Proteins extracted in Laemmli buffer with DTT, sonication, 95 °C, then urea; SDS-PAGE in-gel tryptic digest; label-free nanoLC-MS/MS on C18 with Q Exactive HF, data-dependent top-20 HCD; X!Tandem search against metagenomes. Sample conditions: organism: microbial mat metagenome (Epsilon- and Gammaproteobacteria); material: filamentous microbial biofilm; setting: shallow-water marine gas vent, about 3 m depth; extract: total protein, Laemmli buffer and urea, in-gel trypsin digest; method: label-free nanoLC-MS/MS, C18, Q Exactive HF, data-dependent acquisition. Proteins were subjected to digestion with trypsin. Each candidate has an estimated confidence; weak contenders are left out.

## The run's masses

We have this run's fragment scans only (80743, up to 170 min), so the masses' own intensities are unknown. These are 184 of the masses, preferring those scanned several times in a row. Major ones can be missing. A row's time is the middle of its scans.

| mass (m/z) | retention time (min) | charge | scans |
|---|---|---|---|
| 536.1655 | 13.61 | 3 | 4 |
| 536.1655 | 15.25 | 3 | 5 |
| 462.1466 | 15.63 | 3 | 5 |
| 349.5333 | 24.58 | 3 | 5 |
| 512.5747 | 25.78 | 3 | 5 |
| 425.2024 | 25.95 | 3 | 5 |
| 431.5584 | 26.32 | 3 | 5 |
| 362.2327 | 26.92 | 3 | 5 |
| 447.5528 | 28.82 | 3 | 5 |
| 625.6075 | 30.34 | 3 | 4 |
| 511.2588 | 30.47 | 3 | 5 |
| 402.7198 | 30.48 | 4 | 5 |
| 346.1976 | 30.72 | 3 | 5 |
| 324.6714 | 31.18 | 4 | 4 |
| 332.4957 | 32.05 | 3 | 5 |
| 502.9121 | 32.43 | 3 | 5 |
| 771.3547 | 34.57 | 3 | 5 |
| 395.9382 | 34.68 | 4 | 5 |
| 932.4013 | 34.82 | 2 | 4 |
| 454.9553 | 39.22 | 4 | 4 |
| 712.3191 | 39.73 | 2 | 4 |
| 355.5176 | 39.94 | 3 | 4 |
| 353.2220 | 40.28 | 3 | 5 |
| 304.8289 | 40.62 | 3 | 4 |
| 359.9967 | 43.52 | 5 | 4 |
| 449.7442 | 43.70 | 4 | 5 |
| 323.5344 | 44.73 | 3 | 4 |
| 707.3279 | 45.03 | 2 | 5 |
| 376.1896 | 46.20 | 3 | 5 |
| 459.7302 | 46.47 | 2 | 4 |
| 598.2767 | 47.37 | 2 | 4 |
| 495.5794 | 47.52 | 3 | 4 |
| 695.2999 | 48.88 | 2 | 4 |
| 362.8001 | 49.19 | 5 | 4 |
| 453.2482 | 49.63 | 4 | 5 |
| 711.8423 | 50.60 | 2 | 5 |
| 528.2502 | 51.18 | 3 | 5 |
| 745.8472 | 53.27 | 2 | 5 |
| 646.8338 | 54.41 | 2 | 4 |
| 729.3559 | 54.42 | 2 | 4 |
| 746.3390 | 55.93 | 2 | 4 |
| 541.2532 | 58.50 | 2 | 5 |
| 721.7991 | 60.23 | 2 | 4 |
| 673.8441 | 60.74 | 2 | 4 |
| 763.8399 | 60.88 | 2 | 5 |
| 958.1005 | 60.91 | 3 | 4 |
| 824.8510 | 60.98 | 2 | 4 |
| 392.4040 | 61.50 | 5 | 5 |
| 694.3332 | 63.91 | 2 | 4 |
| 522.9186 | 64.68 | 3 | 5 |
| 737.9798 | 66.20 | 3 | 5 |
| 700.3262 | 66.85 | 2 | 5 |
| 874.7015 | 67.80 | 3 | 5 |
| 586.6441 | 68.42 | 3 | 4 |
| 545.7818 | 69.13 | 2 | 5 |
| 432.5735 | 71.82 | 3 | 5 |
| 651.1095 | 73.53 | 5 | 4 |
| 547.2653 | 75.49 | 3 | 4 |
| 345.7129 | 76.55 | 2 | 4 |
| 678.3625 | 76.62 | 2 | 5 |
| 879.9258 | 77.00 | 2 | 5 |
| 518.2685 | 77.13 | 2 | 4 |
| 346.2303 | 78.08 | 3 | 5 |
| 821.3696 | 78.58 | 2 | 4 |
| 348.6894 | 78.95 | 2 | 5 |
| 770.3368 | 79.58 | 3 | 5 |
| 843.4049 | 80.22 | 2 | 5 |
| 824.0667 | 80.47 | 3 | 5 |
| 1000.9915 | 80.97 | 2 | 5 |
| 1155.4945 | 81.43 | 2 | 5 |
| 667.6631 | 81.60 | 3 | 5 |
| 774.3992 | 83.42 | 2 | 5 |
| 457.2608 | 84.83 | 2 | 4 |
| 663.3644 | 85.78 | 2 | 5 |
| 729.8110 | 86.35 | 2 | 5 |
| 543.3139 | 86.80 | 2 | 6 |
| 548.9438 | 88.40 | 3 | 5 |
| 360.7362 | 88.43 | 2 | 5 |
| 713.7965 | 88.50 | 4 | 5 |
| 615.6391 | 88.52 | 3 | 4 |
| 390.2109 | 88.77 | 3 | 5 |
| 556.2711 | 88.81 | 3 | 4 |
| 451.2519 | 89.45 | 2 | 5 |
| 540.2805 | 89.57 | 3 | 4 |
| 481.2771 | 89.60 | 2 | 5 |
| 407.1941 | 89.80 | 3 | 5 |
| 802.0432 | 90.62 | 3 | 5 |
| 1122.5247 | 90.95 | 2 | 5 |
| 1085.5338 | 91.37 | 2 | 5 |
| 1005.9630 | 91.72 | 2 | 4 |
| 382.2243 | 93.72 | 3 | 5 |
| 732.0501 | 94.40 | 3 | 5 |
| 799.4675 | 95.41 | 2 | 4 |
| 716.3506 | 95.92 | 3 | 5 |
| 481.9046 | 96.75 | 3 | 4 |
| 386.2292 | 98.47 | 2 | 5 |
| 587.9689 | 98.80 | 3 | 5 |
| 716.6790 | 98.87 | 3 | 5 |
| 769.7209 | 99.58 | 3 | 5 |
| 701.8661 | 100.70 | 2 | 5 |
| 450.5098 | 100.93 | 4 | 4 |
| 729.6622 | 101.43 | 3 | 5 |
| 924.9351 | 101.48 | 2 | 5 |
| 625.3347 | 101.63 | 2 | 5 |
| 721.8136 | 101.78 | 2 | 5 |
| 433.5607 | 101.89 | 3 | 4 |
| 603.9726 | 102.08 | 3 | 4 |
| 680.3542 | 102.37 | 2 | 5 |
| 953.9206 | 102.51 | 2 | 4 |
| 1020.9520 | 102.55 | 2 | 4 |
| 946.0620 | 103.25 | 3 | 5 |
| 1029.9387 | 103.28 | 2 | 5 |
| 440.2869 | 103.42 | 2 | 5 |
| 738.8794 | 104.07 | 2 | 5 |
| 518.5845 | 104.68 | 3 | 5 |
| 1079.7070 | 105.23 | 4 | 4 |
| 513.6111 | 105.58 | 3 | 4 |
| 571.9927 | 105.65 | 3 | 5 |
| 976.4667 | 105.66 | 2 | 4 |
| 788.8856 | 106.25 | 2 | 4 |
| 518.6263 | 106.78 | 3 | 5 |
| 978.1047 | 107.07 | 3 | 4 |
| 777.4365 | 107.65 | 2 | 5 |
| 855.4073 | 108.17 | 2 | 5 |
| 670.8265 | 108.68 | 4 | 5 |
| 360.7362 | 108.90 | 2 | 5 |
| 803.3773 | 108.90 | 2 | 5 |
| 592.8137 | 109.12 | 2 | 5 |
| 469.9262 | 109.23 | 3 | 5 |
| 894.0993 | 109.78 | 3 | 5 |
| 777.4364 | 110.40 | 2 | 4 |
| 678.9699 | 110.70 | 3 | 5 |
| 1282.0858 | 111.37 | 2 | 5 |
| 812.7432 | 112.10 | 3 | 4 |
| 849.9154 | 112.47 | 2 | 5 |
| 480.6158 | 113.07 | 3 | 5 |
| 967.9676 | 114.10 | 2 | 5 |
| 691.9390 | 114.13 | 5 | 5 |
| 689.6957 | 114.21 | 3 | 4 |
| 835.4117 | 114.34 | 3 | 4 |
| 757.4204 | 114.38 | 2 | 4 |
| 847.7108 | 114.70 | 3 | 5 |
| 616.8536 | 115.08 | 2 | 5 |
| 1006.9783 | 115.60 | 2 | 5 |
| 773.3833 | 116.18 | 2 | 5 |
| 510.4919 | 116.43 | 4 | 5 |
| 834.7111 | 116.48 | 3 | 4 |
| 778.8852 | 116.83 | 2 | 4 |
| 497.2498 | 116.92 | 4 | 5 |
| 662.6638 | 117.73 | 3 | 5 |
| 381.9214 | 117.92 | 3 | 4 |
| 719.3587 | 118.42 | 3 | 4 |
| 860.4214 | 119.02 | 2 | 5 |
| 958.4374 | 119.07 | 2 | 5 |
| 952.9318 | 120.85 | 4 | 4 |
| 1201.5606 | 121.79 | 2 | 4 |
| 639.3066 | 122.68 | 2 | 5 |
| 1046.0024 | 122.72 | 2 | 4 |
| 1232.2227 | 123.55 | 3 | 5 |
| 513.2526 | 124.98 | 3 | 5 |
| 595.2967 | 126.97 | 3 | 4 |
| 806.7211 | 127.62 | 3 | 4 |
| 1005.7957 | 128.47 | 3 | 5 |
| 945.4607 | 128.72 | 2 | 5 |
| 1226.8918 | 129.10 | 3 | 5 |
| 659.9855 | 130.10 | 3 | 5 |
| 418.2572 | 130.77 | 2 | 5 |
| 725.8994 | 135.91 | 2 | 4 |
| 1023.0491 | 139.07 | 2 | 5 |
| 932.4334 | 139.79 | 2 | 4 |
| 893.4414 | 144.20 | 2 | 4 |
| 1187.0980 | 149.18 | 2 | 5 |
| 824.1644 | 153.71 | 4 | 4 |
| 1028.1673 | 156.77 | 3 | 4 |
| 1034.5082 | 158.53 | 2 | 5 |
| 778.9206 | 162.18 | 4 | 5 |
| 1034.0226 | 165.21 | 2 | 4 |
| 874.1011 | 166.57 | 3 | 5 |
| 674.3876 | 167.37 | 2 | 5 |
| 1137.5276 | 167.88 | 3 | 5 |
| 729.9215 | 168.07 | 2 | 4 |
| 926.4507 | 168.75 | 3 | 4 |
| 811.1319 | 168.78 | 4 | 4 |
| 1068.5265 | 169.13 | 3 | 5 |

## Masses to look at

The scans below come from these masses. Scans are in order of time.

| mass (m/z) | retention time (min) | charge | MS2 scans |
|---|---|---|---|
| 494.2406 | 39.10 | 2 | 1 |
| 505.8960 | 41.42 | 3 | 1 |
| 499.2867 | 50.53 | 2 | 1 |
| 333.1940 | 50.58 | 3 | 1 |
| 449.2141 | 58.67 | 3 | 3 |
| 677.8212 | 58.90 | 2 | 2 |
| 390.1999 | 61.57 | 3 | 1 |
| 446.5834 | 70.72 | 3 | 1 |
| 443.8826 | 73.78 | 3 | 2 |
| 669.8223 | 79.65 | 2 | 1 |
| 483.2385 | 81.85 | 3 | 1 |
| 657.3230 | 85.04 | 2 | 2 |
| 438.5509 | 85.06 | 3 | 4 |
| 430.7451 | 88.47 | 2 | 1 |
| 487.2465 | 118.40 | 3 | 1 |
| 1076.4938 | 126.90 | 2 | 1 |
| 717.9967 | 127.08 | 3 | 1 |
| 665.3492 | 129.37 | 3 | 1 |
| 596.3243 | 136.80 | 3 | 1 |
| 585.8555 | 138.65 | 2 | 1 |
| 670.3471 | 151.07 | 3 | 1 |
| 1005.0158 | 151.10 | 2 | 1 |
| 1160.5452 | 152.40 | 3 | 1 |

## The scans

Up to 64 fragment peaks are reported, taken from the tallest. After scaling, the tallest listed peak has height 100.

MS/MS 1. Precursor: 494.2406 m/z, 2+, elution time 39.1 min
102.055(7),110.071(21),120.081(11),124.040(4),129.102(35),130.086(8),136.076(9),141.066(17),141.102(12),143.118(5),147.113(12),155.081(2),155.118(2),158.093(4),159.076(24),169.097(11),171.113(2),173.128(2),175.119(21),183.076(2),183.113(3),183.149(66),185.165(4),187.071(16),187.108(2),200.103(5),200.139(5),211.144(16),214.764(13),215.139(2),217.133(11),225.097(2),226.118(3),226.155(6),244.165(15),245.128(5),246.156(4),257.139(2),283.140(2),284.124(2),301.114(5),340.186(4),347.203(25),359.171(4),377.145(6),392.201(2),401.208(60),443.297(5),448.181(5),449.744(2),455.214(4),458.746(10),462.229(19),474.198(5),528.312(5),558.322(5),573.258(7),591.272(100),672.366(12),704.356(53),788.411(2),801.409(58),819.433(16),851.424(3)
Possible sequences: no peptide assigned

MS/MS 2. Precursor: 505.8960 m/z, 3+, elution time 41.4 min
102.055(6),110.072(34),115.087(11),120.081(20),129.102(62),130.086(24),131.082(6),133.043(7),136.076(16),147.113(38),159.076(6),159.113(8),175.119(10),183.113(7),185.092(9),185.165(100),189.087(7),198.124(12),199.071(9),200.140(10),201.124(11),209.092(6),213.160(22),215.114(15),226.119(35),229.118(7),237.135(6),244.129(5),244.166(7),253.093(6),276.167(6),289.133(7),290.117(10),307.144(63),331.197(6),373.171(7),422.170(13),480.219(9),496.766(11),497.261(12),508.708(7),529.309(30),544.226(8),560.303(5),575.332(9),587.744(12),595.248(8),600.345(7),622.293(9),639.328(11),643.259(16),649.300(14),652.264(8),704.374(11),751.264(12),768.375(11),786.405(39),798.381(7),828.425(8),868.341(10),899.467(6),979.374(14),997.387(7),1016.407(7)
Possible sequences:
  LVESADDHNIDC[Carbamidomethyl]K (near certain)
Assignments: 102.055 immonium E, 110.072 immonium H, 129.102 y1-H2O, 130.086 y1-NH3, 133.043 immonium C(cam), 147.113 y1, 185.165 a2, 213.160 b2, 289.133 y2-H2O, 290.117 y2-NH3, 307.144 y2, 422.170 y3, 480.219 int. DHNI, 508.708 y8++, 544.226 y9++, 587.744 y10++, 643.259 y11-H2O++, 649.300 y5, 652.264 y11++, 1016.407 y8

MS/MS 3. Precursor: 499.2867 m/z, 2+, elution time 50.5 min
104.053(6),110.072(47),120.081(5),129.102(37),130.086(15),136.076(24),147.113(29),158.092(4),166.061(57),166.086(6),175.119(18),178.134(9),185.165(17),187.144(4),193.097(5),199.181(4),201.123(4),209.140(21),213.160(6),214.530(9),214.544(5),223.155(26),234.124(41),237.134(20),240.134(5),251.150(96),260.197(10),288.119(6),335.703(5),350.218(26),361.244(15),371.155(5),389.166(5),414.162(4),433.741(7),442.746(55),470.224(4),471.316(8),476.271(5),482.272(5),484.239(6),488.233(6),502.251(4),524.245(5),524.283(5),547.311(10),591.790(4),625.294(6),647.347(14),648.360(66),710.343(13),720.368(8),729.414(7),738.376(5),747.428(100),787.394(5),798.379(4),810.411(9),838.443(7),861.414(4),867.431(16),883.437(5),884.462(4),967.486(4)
Possible sequences:
  IHVTADTLK (near certain)
Assignments: 110.072 immonium H, 129.102 y1-H2O, 130.086 y1-NH3, 147.113 y1, 201.123 int. VT, 209.140 int. HV-CO, 223.155 a2, 237.134 int. HV, 251.150 b2, 260.197 y2, 288.119 int. TAD, 350.218 b3, 361.244 y3, 389.166 int. TADT, 433.741 y8-H2O++, 442.746 y8++, 476.271 y4, 547.311 y5, 648.360 y6, 720.368 b7-H2O, 729.414 y7-H2O, 738.376 b7, 747.428 y7

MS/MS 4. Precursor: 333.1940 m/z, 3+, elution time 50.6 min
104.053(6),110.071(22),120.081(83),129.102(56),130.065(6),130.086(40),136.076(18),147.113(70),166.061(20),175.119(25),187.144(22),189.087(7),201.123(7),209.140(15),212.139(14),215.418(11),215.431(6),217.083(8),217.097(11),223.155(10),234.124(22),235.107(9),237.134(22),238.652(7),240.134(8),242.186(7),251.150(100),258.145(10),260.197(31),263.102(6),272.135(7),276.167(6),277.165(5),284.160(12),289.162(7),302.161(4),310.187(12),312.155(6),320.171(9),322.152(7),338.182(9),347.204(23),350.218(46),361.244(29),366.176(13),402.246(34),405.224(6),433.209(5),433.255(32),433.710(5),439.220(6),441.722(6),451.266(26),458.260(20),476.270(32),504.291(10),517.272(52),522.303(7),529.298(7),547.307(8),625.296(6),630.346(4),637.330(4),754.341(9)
The same neutral mass as scan 3, in a different charge state and at about the same time. The peaks in common include scan 3's b2, b3, y1, y2, y3, y4 and y5.
Possible sequences:
  IHVTADTLK (near certain)
Assignments: 110.071 immonium H, 129.102 y1-H2O, 130.086 y1-NH3, 147.113 y1, 189.087 int. DT-CO, 201.123 int. VT, 209.140 int. HV-CO, 217.083 int. DT, 223.155 a2, 237.134 int. HV, 242.186 y2-H2O, 251.150 b2, 260.197 y2, 320.171 int. HVT-H2O, 338.182 int. HVT, 350.218 b3, 361.244 y3, 433.255 b4-H2O, 451.266 b4, 458.260 y4-H2O, 476.270 y4, 504.291 b5-H2O, 522.303 b5, 529.298 y5-H2O, 547.307 y5, 630.346 y6-H2O, 637.330 b6

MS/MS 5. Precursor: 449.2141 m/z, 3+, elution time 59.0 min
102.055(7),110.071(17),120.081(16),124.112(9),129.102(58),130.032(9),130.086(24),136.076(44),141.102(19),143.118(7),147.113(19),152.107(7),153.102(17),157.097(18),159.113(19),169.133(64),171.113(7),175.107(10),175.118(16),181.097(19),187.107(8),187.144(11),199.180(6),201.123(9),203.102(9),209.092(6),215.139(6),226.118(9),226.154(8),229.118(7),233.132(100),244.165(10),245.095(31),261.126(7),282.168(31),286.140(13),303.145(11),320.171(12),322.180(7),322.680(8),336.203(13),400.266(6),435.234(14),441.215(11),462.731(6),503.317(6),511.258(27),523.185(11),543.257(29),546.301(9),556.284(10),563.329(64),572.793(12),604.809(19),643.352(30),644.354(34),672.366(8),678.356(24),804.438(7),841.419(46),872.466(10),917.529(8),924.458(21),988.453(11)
Possible sequences:
  M[Oxidation]IPM[Oxidation]YDYRPK (near certain)
Assignments: 129.102 y1-H2O, 130.086 y1-NH3, 136.076 immonium Y, 147.113 y1, 226.154 y2-H2O, 233.132 a2, 244.165 y2, 261.126 b2, 282.168 y4++, 400.266 y3, 441.215 b4-CH4SO, 511.258 y8-CH4SO++, 523.185 int. PM[Oxidation]YD, 543.257 y8++, 546.301 y4-NH3, 563.329 y4, 678.356 y5, 841.419 y6, 924.458 y7-CH4SO, 988.453 y7

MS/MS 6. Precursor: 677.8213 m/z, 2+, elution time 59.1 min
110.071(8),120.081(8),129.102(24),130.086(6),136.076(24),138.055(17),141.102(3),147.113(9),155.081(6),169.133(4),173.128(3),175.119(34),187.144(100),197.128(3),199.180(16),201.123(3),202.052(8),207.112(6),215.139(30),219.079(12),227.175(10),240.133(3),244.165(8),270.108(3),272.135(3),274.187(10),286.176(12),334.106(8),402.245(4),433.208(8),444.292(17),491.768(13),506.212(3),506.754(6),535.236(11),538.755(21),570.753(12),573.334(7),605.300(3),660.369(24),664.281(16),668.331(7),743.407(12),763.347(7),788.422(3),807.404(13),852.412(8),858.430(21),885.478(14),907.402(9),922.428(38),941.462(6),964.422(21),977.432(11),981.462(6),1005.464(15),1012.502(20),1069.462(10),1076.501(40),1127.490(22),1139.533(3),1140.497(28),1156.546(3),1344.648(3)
Possible sequences:
  TIAM[Oxidation]DM[Oxidation]SEGLVR (near certain)
Assignments: 175.119 y1, 187.144 a2, 197.128 b2-H2O, 215.139 b2, 219.079 int. AM[Oxidation], 274.187 y2, 286.176 b3, 334.106 int. AM[Oxidation]D, 433.208 b4, 444.292 y4, 535.236 y9++, 538.755 y10-CH4SO++, 570.753 y10++, 573.334 y5, 660.369 y6, 743.407 y7-CH4SO, 807.404 y7, 858.430 y8-CH4SO, 922.428 y8, 1005.464 y9-CH4SO, 1069.462 y9, 1076.501 y10-CH4SO, 1140.497 y10

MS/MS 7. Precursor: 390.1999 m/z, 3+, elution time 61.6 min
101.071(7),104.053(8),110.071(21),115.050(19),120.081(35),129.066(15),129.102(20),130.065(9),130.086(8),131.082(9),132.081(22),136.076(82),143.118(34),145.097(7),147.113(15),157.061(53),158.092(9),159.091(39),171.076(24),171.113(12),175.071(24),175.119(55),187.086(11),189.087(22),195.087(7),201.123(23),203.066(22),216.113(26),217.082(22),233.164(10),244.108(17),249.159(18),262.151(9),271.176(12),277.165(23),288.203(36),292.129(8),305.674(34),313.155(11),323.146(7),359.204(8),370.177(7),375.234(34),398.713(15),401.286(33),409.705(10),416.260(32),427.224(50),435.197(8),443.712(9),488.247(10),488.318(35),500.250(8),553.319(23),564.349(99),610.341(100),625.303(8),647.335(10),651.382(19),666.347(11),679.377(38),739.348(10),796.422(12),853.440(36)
Possible sequences:
  SDIGWGHQIR (near certain)
Assignments: 101.071 immonium Q, 110.071 immonium H, 158.092 y1-NH3, 159.091 immonium W, 175.071 a2, 175.119 y1, 203.066 b2, 271.176 y2-NH3, 277.165 y4++, 288.203 y2, 305.674 y5++, 323.146 int. GHQ, 398.713 y6++, 416.260 y3, 427.224 y7++, 553.319 y4, 610.341 y5, 796.422 y6, 853.440 y7

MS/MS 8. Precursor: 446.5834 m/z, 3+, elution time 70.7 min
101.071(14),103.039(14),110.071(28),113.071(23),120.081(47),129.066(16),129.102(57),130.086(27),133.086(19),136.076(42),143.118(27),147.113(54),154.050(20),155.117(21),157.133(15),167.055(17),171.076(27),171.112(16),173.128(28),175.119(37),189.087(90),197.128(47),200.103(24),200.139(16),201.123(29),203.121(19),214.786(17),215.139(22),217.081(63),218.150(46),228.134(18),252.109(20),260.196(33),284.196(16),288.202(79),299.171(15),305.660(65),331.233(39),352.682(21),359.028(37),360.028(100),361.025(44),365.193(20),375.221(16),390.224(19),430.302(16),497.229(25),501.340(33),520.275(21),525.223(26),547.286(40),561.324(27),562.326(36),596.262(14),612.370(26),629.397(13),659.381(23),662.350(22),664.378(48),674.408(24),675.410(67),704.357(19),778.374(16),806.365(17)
Possible sequences:
  INHC[Carbamidomethyl]IAQAVLAK (near certain)
Assignments: 101.071 immonium Q, 110.071 immonium H, 129.102 y1-H2O, 130.086 y1-NH3, 147.113 y1, 200.139 a2, 201.123 y2-NH3, 218.150 y2, 228.134 b2, 284.196 int. AVL, 299.171 int. QAV, 331.233 y3, 365.193 b3, 430.302 y4, 497.229 a4, 501.340 y5, 525.223 b4, 612.370 y6-NH3, 629.397 y6

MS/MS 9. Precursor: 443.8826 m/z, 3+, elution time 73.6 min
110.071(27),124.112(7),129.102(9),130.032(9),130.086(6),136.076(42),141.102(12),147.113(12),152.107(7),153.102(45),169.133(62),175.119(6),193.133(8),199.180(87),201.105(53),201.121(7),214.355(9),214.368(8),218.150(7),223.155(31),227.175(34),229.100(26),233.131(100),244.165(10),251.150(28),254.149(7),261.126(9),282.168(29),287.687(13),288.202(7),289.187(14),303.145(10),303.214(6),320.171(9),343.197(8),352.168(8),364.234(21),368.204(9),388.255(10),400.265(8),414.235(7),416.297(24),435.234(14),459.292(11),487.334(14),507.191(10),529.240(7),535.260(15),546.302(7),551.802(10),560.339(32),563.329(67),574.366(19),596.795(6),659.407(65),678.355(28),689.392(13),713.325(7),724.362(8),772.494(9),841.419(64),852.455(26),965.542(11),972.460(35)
Relative to scan 5, the neutral mass is about 15.99 Da lighter. Recurring here: that scan's b2, y1, y2, y3, y4, y4++, y5 and y6. Moved by the same mass, divided by the ion's charge: scan 5's y7 to 972.460, y8++ to 535.260.
Possible sequences:
  M[Oxidation]IPMYDYRPK (near certain)
Assignments: 129.102 y1-H2O, 130.086 y1-NH3, 136.076 immonium Y, 147.113 y1, 233.131 a2, 244.165 y2, 261.126 b2, 282.168 y4++, 400.265 y3, 507.191 int. PMYD, 535.260 y8++, 546.302 y4-NH3, 563.329 y4, 678.355 y5, 841.419 y6, 972.460 y7

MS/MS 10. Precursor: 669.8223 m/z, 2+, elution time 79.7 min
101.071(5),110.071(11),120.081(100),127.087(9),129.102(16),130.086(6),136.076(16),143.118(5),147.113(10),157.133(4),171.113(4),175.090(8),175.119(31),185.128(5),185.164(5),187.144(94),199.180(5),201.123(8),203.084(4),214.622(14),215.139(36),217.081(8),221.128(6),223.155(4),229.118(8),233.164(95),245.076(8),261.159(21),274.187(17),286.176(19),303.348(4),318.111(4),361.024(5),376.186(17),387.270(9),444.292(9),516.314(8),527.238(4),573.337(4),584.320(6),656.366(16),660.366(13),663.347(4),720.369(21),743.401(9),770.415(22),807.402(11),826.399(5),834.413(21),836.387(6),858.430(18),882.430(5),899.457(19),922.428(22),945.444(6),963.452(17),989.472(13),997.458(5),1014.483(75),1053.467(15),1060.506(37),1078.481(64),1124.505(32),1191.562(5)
Relative to scan 6, the neutral mass is about 16.00 Da lighter. Shared peaks include scan 6's b3, y1, y2, y4, y5, y6, y7 and y8. Shifted by that mass, divided by the ion's charge: that scan's y9 to 1053.467, y9++ to 527.238, y10 to 1124.505.
Possible sequences:
  TIAMDM[Oxidation]SEGLVR (near certain)
Assignments: 175.119 y1, 187.144 a2, 215.139 b2, 274.187 y2, 286.176 b3, 318.111 int. AMD, 387.270 y3, 444.292 y4, 527.238 y9++, 573.337 y5, 660.366 y6, 743.401 y7-CH4SO, 807.402 y7, 858.430 y8-CH4SO, 922.428 y8, 989.472 y9-CH4SO, 1053.467 y9, 1060.506 y10-CH4SO, 1124.505 y10

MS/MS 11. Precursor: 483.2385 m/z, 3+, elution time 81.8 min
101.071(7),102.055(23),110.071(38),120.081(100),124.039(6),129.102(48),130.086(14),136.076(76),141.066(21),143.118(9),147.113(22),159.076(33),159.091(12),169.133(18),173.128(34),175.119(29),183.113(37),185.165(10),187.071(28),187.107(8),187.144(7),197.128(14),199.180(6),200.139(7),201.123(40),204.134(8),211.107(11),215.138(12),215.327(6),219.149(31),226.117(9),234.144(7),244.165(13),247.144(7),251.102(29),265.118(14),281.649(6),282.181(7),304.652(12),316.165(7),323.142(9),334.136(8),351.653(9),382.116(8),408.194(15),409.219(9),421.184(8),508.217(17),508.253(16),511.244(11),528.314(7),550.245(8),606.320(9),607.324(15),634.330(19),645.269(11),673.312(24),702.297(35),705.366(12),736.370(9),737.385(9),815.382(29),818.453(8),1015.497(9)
Possible sequences:
  GEFVSIIGHSGC[Carbamidomethyl]GK (near certain)
Assignments: 102.055 immonium E, 110.071 immonium H, 120.081 immonium F, 129.102 y1-H2O, 130.086 y1-NH3, 147.113 y1, 159.076 a2, 187.071 b2, 187.107 y2-NH3, 204.134 y2, 323.142 y6++, 334.136 b3, 351.653 y7++, 408.194 y8++, 421.184 y4, 508.217 y5, 508.253 y10++, 702.297 y7, 815.382 y8, 1015.497 y10

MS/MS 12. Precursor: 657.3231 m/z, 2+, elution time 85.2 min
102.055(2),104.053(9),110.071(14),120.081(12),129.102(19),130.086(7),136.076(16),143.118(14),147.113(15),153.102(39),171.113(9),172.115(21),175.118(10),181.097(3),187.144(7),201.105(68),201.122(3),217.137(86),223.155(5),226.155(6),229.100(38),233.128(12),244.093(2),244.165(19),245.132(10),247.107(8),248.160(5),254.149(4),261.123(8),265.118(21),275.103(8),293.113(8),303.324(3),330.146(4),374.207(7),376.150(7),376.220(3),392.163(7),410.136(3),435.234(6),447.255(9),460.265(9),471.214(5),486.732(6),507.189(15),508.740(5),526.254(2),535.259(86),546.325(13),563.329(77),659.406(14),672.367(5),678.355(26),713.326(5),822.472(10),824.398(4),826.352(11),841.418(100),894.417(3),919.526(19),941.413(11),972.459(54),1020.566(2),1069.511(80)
Compared with scan 9, the neutral mass is about 15.99 Da lighter. The peaks in common include scan 9's y1, y2, y4, y5, y6, y7 and y8++. Shifted by that mass: that scan's b2 to 245.132.
Possible sequences:
  MIPMYDYRPK (near certain)
Assignments: 104.053 immonium M, 129.102 y1-H2O, 130.086 y1-NH3, 136.076 immonium Y, 147.113 y1, 201.105 int. PM-CO, 217.137 a2, 226.155 y2-H2O, 229.100 int. PM, 244.165 y2, 245.132 b2, 392.163 int. PMY, 410.136 int. MYD, 486.732 y7++, 507.189 int. PMYD, 526.254 y8-H2O++, 535.259 y8++, 563.329 y4, 678.355 y5, 824.398 y6-NH3, 826.352 int. PMYDYR, 841.418 y6, 972.459 y7, 1069.511 y8

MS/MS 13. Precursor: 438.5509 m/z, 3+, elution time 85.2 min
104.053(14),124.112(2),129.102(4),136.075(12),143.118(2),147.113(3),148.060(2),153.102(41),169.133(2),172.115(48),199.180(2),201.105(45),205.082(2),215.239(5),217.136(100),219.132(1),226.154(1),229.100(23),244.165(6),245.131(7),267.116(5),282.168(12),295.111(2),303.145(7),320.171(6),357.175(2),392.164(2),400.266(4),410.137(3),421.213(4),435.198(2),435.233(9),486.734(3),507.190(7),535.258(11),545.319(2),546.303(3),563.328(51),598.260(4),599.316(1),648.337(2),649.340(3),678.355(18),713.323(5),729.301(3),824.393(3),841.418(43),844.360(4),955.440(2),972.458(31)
The same neutral mass as scan 12, in a different charge state and at about the same time. Recurring here: that scan's y1, y2, y4, y5, y6, y7, y7++ and y8++.
Possible sequences:
  MIPMYDYRPK (near certain)
Assignments: 104.053 immonium M, 129.102 y1-H2O, 136.075 immonium Y, 147.113 y1, 201.105 int. PM-CO, 217.136 a2, 226.154 y2-H2O, 229.100 int. PM, 244.165 y2, 245.131 b2, 267.116 int. MY-CO, 282.168 y4++, 295.111 int. MY, 320.171 int. YR, 357.175 y8+++, 392.164 int. PMY, 400.266 y3, 410.137 int. MYD, 421.213 y6++, 435.198 int. DYR, 486.734 y7++, 507.190 int. PMYD, 535.258 y8++, 545.319 y4-H2O, 546.303 y4-NH3, 563.328 y4, 598.260 int. YDYR, 678.355 y5, 824.393 y6-NH3, 841.418 y6, 955.440 y7-NH3, 972.458 y7

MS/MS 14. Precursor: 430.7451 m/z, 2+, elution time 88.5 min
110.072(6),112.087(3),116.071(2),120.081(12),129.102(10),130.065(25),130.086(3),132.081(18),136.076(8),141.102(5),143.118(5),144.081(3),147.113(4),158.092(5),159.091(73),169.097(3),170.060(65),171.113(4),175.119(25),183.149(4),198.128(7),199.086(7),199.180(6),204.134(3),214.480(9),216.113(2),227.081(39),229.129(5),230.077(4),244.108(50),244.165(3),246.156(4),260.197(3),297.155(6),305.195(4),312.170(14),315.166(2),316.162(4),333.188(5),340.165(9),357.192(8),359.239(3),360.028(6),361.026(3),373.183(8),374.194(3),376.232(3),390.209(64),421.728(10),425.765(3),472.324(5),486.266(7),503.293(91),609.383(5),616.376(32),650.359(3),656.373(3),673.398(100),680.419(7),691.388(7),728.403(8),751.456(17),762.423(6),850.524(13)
Possible sequences:
  WGIIGSAR at M+1 (near certain)
Assignments: 112.087 immonium R-NH3, 143.118 int. GI-CO, 158.092 y1-NH3, 159.091 immonium W, 171.113 int. GI, 175.119 y1, 216.113 a2, 229.129 y2-NH3, 244.108 b2, 246.156 y2, 316.162 y3-NH3, 333.188 y3, 357.192 b3, 373.183 y4-NH3, 390.209 y4, 421.728 p-NH3++, 486.266 y5-NH3, 503.293 y5, 616.376 y6, 656.373 y7-NH3, 673.398 y7

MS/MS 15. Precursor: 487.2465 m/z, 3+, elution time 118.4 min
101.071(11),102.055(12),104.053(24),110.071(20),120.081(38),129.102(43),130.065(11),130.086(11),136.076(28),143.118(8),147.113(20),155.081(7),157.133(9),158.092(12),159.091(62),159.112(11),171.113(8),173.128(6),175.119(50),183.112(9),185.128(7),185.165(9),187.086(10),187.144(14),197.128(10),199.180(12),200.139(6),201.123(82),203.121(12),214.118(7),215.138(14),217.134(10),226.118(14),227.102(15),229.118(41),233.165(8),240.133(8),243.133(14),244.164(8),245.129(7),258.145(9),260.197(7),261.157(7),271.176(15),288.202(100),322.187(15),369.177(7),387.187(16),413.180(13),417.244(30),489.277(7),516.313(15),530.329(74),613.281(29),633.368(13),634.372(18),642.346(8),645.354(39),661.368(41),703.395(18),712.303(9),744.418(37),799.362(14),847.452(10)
Possible sequences:
  KEEPEWMLELR (near certain)
Assignments: 102.055 immonium E, 104.053 immonium M, 158.092 y1-NH3, 159.091 immonium W, 175.119 y1, 215.138 int. LE-CO, 217.134 int. ML-CO, 227.102 int. EP, 240.133 b2-H2O, 243.133 int. LE, 245.129 int. ML, 258.145 b2, 271.176 y2-NH3, 288.202 y2, 322.187 y5-H2O++, 369.177 b3-H2O, 387.187 b3, 413.180 int. PEW, 417.244 y3, 530.329 y4, 613.281 b5, 661.368 y5, 799.362 b6, 847.452 y6

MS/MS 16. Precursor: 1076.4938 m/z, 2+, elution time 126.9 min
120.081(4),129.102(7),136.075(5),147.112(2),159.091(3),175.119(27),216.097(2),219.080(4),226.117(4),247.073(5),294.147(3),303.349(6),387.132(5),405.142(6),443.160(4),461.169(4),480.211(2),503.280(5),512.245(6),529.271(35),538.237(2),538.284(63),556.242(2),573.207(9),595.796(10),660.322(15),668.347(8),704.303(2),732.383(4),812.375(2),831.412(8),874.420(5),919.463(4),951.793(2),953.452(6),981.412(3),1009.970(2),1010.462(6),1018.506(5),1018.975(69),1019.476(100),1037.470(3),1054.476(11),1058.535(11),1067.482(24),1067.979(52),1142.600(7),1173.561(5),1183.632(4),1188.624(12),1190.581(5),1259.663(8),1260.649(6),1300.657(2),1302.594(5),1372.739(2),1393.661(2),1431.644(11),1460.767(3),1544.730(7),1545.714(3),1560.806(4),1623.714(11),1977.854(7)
Possible sequences:
  DMGTWLEEDNIYRPQER (near certain)
Assignments: 136.075 immonium Y, 159.091 immonium W, 175.119 y1, 219.080 a2, 226.117 int. PQ, 247.073 b2, 387.132 b4-H2O, 405.142 b4, 512.245 y4-NH3, 529.271 y4, 538.284 y8++, 573.207 b5-H2O, 595.796 y9++, 660.322 y10++, 668.347 y5-NH3, 704.303 b6, 831.412 y6-NH3, 874.420 y13++, 953.452 y15++, 1009.970 y16-H2O++, 1010.462 y16-NH3++, 1018.975 y16++, 1019.476 y16++ 13C, 1058.535 y8-NH3, 1067.482 p-H2O++, 1067.979 p-NH3++, 1173.561 y9-NH3, 1190.581 y9, 1302.594 y10-NH3, 1431.644 y11-NH3, 1544.730 y12-NH3, 1623.714 b13, 1977.854 b16

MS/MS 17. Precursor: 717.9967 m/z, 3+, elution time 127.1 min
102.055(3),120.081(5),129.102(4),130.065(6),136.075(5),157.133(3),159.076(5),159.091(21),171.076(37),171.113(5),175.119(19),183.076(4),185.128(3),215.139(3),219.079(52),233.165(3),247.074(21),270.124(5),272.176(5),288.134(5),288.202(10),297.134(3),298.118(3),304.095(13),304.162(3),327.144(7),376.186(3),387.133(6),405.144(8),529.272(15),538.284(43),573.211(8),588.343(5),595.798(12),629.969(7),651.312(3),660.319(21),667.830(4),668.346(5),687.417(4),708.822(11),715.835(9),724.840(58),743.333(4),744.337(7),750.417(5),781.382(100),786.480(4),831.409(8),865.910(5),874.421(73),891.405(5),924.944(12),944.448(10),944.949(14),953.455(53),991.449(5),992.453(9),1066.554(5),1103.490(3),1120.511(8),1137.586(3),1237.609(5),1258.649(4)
Same neutral mass as scan 16, at another charge and at about the same time. Shared peaks include that scan's b4, y1, y4, y8++, y9++, y10++, y13++ and y15++.
Possible sequences:
  DMGTWLEEDNIYRPQER (near certain)
Assignments: 102.055 immonium E, 136.075 immonium Y, 159.076 int. GT, 159.091 immonium W, 175.119 y1, 219.079 a2, 247.074 b2, 270.124 int. TW-H2O, 288.134 int. TW, 304.095 b3, 304.162 y2, 387.133 b4-H2O, 405.144 b4, 529.272 y4, 538.284 y8++, 573.211 b5-H2O, 595.798 y9++, 651.312 y10-H2O++, 660.319 y10++, 668.346 y5-NH3, 715.835 y11-H2O++, 724.840 y11++, 781.382 y12++, 831.409 y6-NH3, 865.910 y13-NH3++, 874.421 y13++, 924.944 y14++, 944.448 y15-H2O++, 944.949 y15-NH3++, 953.455 y15++

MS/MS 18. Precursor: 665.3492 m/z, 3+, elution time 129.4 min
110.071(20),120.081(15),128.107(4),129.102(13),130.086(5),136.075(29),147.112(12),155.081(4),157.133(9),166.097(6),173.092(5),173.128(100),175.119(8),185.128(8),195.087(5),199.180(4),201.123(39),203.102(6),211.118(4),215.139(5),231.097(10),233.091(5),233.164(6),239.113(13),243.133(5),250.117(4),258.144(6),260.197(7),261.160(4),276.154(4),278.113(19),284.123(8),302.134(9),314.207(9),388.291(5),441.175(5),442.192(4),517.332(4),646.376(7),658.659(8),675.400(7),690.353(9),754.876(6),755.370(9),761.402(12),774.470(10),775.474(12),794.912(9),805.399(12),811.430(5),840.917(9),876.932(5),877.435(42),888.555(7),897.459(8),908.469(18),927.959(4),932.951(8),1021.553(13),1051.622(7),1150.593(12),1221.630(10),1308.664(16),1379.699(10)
Possible sequences:
  SILATEASAELFDEEKLK (near certain)
Assignments: 120.081 immonium F, 129.102 y1-H2O, 130.086 y1-NH3, 147.112 y1, 155.081 int. AT-H2O, 157.133 int. LA-CO, 173.092 int. AT, 173.128 a2, 185.128 int. LA, 201.123 b2, 203.102 int. TE-CO, 215.139 int. EL-CO, 231.097 int. TE, 233.164 int. LF-CO, 243.133 int. EL, 258.144 int. EK, 260.197 y2, 261.160 int. LF, 284.123 int. ATE-H2O, 302.134 int. ATE, 314.207 b3, 388.291 y3, 517.332 y4, 646.376 y5, 690.353 y12++, 754.876 y13++, 761.402 y6, 805.399 y14++, 840.917 y15++, 897.459 y16++, 908.469 y7, 1021.553 y8, 1150.593 y9, 1221.630 y10, 1308.664 y11, 1379.699 y12

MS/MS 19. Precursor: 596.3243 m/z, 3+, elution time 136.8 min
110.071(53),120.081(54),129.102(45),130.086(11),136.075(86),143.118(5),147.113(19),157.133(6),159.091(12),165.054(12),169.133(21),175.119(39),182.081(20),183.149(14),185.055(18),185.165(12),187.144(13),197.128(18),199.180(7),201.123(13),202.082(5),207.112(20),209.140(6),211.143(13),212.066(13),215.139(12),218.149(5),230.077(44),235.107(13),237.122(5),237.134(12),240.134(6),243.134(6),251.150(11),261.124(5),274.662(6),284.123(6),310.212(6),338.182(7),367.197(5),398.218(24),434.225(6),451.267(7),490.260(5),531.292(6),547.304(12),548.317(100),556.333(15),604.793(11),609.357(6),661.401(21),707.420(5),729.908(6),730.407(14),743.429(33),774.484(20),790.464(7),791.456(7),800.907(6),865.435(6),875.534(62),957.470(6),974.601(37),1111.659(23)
Possible sequences:
  DNVM[Oxidation]SIHVTLLPYIR (near certain)
Assignments: 110.071 immonium H, 136.075 immonium Y, 175.119 y1, 183.149 int. LP-CO, 187.144 int. TL-CO, 197.128 int. TL-H2O, 201.123 int. SI, 202.082 a2, 209.140 int. HV-CO, 211.143 int. LP, 212.066 b2-H2O, 215.139 int. TL, 230.077 b2, 237.134 int. HV, 251.150 int. IH, 261.124 int. PY, 274.662 y4++, 338.182 int. SIH, 451.267 y3, 531.292 y4-NH3, 548.317 y4, 556.333 y9++, 661.401 y5, 729.908 y12++, 774.484 y6, 875.534 y7, 974.601 y8, 1111.659 y9

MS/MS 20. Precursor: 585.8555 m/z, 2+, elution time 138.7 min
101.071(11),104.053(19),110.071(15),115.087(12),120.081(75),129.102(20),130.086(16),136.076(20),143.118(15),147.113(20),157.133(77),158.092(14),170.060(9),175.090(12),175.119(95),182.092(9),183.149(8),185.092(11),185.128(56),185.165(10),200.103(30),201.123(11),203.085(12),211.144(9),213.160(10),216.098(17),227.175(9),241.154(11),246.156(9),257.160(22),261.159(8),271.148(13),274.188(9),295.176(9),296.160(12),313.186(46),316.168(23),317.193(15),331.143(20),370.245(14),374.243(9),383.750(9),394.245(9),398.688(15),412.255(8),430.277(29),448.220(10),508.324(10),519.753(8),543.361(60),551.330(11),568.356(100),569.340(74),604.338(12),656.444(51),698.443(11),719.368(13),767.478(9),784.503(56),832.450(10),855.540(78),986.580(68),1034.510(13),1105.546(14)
Possible sequences:
  AIMAQILLAAR (near certain)
Assignments: 101.071 immonium Q, 104.053 immonium M, 157.133 a2, 158.092 y1-NH3, 175.090 int. MA-CO, 175.119 y1, 185.128 b2, 200.103 int. AQ, 203.085 int. MA, 227.175 int. IL, 246.156 y2, 313.186 int. AQI, 316.168 b3, 317.193 y3, 331.143 int. MAQ, 430.277 y4, 543.361 y5, 656.444 y6, 767.478 y7-NH3, 784.503 y7, 855.540 y8, 986.580 y9

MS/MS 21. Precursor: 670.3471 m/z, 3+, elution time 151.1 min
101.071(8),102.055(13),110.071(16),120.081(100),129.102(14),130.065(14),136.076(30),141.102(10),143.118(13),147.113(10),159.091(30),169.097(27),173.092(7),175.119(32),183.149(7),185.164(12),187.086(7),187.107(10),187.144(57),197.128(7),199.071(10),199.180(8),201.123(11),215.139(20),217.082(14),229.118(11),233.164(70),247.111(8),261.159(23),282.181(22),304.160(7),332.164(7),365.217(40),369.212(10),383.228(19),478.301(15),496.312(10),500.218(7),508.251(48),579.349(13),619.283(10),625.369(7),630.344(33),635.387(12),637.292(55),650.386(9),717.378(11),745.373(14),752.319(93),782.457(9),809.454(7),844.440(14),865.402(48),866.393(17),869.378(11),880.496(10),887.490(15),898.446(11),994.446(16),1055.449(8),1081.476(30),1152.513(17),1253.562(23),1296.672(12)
Possible sequences:
  FLPALTITASEIDEGFER (near certain)
Assignments: 102.055 immonium E, 120.081 immonium F, 141.102 int. PA-CO, 169.097 int. PA, 173.092 int. TA, 175.119 y1, 187.144 int. LT-CO, 197.128 int. LT-H2O, 199.071 int. SE-H2O, 201.123 int. ID-CO, 215.139 int. LT, 217.082 int. SE, 229.118 int. ID, 233.164 a2, 261.159 b2, 282.181 int. LPA, 304.160 y2, 383.228 int. PALT, 496.312 int. PALTI, 508.251 y4, 619.283 y5-H2O, 625.369 b6-H2O, 637.292 y5, 752.319 y6, 865.402 y7, 994.446 y8, 1081.476 y9, 1152.513 y10, 1253.562 y11

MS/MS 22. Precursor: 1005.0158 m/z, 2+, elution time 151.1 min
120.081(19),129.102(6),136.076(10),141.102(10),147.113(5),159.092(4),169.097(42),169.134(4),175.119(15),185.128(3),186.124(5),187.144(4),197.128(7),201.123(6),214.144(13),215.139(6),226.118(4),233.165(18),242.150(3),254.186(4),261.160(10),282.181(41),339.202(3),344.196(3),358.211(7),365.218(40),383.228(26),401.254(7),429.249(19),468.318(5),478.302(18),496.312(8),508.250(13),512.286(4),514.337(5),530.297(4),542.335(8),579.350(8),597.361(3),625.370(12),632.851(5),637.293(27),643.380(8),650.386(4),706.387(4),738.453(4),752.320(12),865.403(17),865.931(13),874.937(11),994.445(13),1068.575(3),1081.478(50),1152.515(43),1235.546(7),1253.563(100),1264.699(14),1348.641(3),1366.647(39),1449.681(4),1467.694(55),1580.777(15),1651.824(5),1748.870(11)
The same neutral mass as scan 21, in a different charge state and at about the same time. Recurring here: that scan's y4, y5, y6, y7, y8, y9, y10 and y11.
Possible sequences:
  FLPALTITASEIDEGFER (near certain)
Assignments: 120.081 immonium F, 141.102 int. PA-CO, 169.097 int. PA, 175.119 y1, 185.128 int. AL, 187.144 int. LT-CO, 197.128 int. LT-H2O, 215.139 int. LT, 233.165 a2, 261.160 b2, 282.181 int. LPA, 358.211 b3, 383.228 int. PALT, 401.254 a4, 429.249 b4, 496.312 int. PALTI, 508.250 y4, 514.337 a5, 542.335 b5, 597.361 int. PALTIT, 625.370 b6-H2O, 637.293 y5, 643.380 b6, 738.453 b7-H2O, 752.320 y6, 865.403 y7, 865.931 y16-H2O++, 874.937 y16++, 994.445 y8, 1081.478 y9, 1152.515 y10, 1235.546 y11-H2O, 1253.563 y11, 1348.641 y12-H2O, 1366.647 y12, 1449.681 y13-H2O, 1467.694 y13, 1580.777 y14, 1651.824 y15, 1748.870 y16

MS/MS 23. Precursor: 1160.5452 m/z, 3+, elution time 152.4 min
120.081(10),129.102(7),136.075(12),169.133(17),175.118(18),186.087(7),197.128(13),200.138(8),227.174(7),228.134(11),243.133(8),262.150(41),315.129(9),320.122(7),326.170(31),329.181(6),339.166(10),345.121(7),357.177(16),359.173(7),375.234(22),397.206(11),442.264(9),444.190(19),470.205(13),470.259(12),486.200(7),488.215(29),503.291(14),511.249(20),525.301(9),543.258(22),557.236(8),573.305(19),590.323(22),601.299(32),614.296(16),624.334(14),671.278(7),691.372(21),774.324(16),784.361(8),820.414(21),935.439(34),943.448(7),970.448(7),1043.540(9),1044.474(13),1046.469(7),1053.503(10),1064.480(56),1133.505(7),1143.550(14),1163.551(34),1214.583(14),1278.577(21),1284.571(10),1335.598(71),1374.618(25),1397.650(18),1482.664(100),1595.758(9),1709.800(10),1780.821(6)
Possible sequences:
  IEGGLMPSC[Carbamidomethyl]VVAC[Carbamidomethyl]PVEANIFGDVEDETSQISR (very likely)
Assignments: 120.081 immonium F, 169.133 int. PV-CO, 175.118 y1, 186.087 int. AN, 197.128 int. PV, 200.138 int. NI-CO, 228.134 int. NI, 243.133 b2, 262.150 y2, 315.129 int. EAN, 320.122 int. FGD, 326.170 int. PVE, 329.181 a4, 339.166 b4-H2O, 345.121 int. PSC[Carbamidomethyl], 357.177 b4, 359.173 int. C[Carbamidomethyl]VV, 375.234 y3, 397.206 int. PVEA, 442.264 a5, 444.190 int. PSC[Carbamidomethyl]V, 470.259 b5, 486.200 int. C[Carbamidomethyl]PVE, 503.291 y4, 511.249 int. PVEAN, 543.258 int. PSC[Carbamidomethyl]VV, 573.305 a6, 590.323 y5, 601.299 b6, 614.296 int. PSC[Carbamidomethyl]VVA, 624.334 int. PVEANI, 691.372 y6, 820.414 y7, 935.439 y8, 1044.474 b10, 1046.469 y9-H2O, 1053.503 y19++, 1064.480 y9, 1133.505 y20++, 1143.550 b11, 1163.551 y10, 1214.583 b12, 1278.577 y11, 1335.598 y12, 1374.618 b13, 1482.664 y13, 1595.758 y14, 1709.800 y15, 1780.821 y16

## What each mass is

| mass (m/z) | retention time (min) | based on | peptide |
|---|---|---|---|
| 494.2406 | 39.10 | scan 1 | no label |
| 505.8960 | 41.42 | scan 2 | LVESADDHNIDC[Carbamidomethyl]K |
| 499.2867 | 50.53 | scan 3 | IHVTADTLK |
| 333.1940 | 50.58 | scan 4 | IHVTADTLK |
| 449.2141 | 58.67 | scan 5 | M[Oxidation]IPM[Oxidation]YDYRPK |
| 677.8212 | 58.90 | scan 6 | TIAM[Oxidation]DM[Oxidation]SEGLVR |
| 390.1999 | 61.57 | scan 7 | SDIGWGHQIR |
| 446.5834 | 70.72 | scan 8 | INHC[Carbamidomethyl]IAQAVLAK |
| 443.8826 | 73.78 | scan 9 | M[Oxidation]IPMYDYRPK |
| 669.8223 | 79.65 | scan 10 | TIAMDM[Oxidation]SEGLVR |
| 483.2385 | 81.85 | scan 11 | GEFVSIIGHSGC[Carbamidomethyl]GK |
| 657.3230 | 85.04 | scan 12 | MIPMYDYRPK |
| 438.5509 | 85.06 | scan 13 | MIPMYDYRPK |
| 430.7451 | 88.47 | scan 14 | WGIIGSAR at M+1 |
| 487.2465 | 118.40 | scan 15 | KEEPEWMLELR |
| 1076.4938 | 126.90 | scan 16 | DMGTWLEEDNIYRPQER |
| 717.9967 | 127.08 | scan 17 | DMGTWLEEDNIYRPQER |
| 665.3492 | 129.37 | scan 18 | SILATEASAELFDEEKLK |
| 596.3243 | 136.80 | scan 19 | DNVM[Oxidation]SIHVTLLPYIR |
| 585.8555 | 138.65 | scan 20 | AIMAQILLAAR |
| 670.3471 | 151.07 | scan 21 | FLPALTITASEIDEGFER |
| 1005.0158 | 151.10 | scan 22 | FLPALTITASEIDEGFER |
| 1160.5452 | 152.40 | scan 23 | IEGGLMPSC[Carbamidomethyl]VVAC[Carbamidomethyl]PVEANIFGDVEDETSQISR |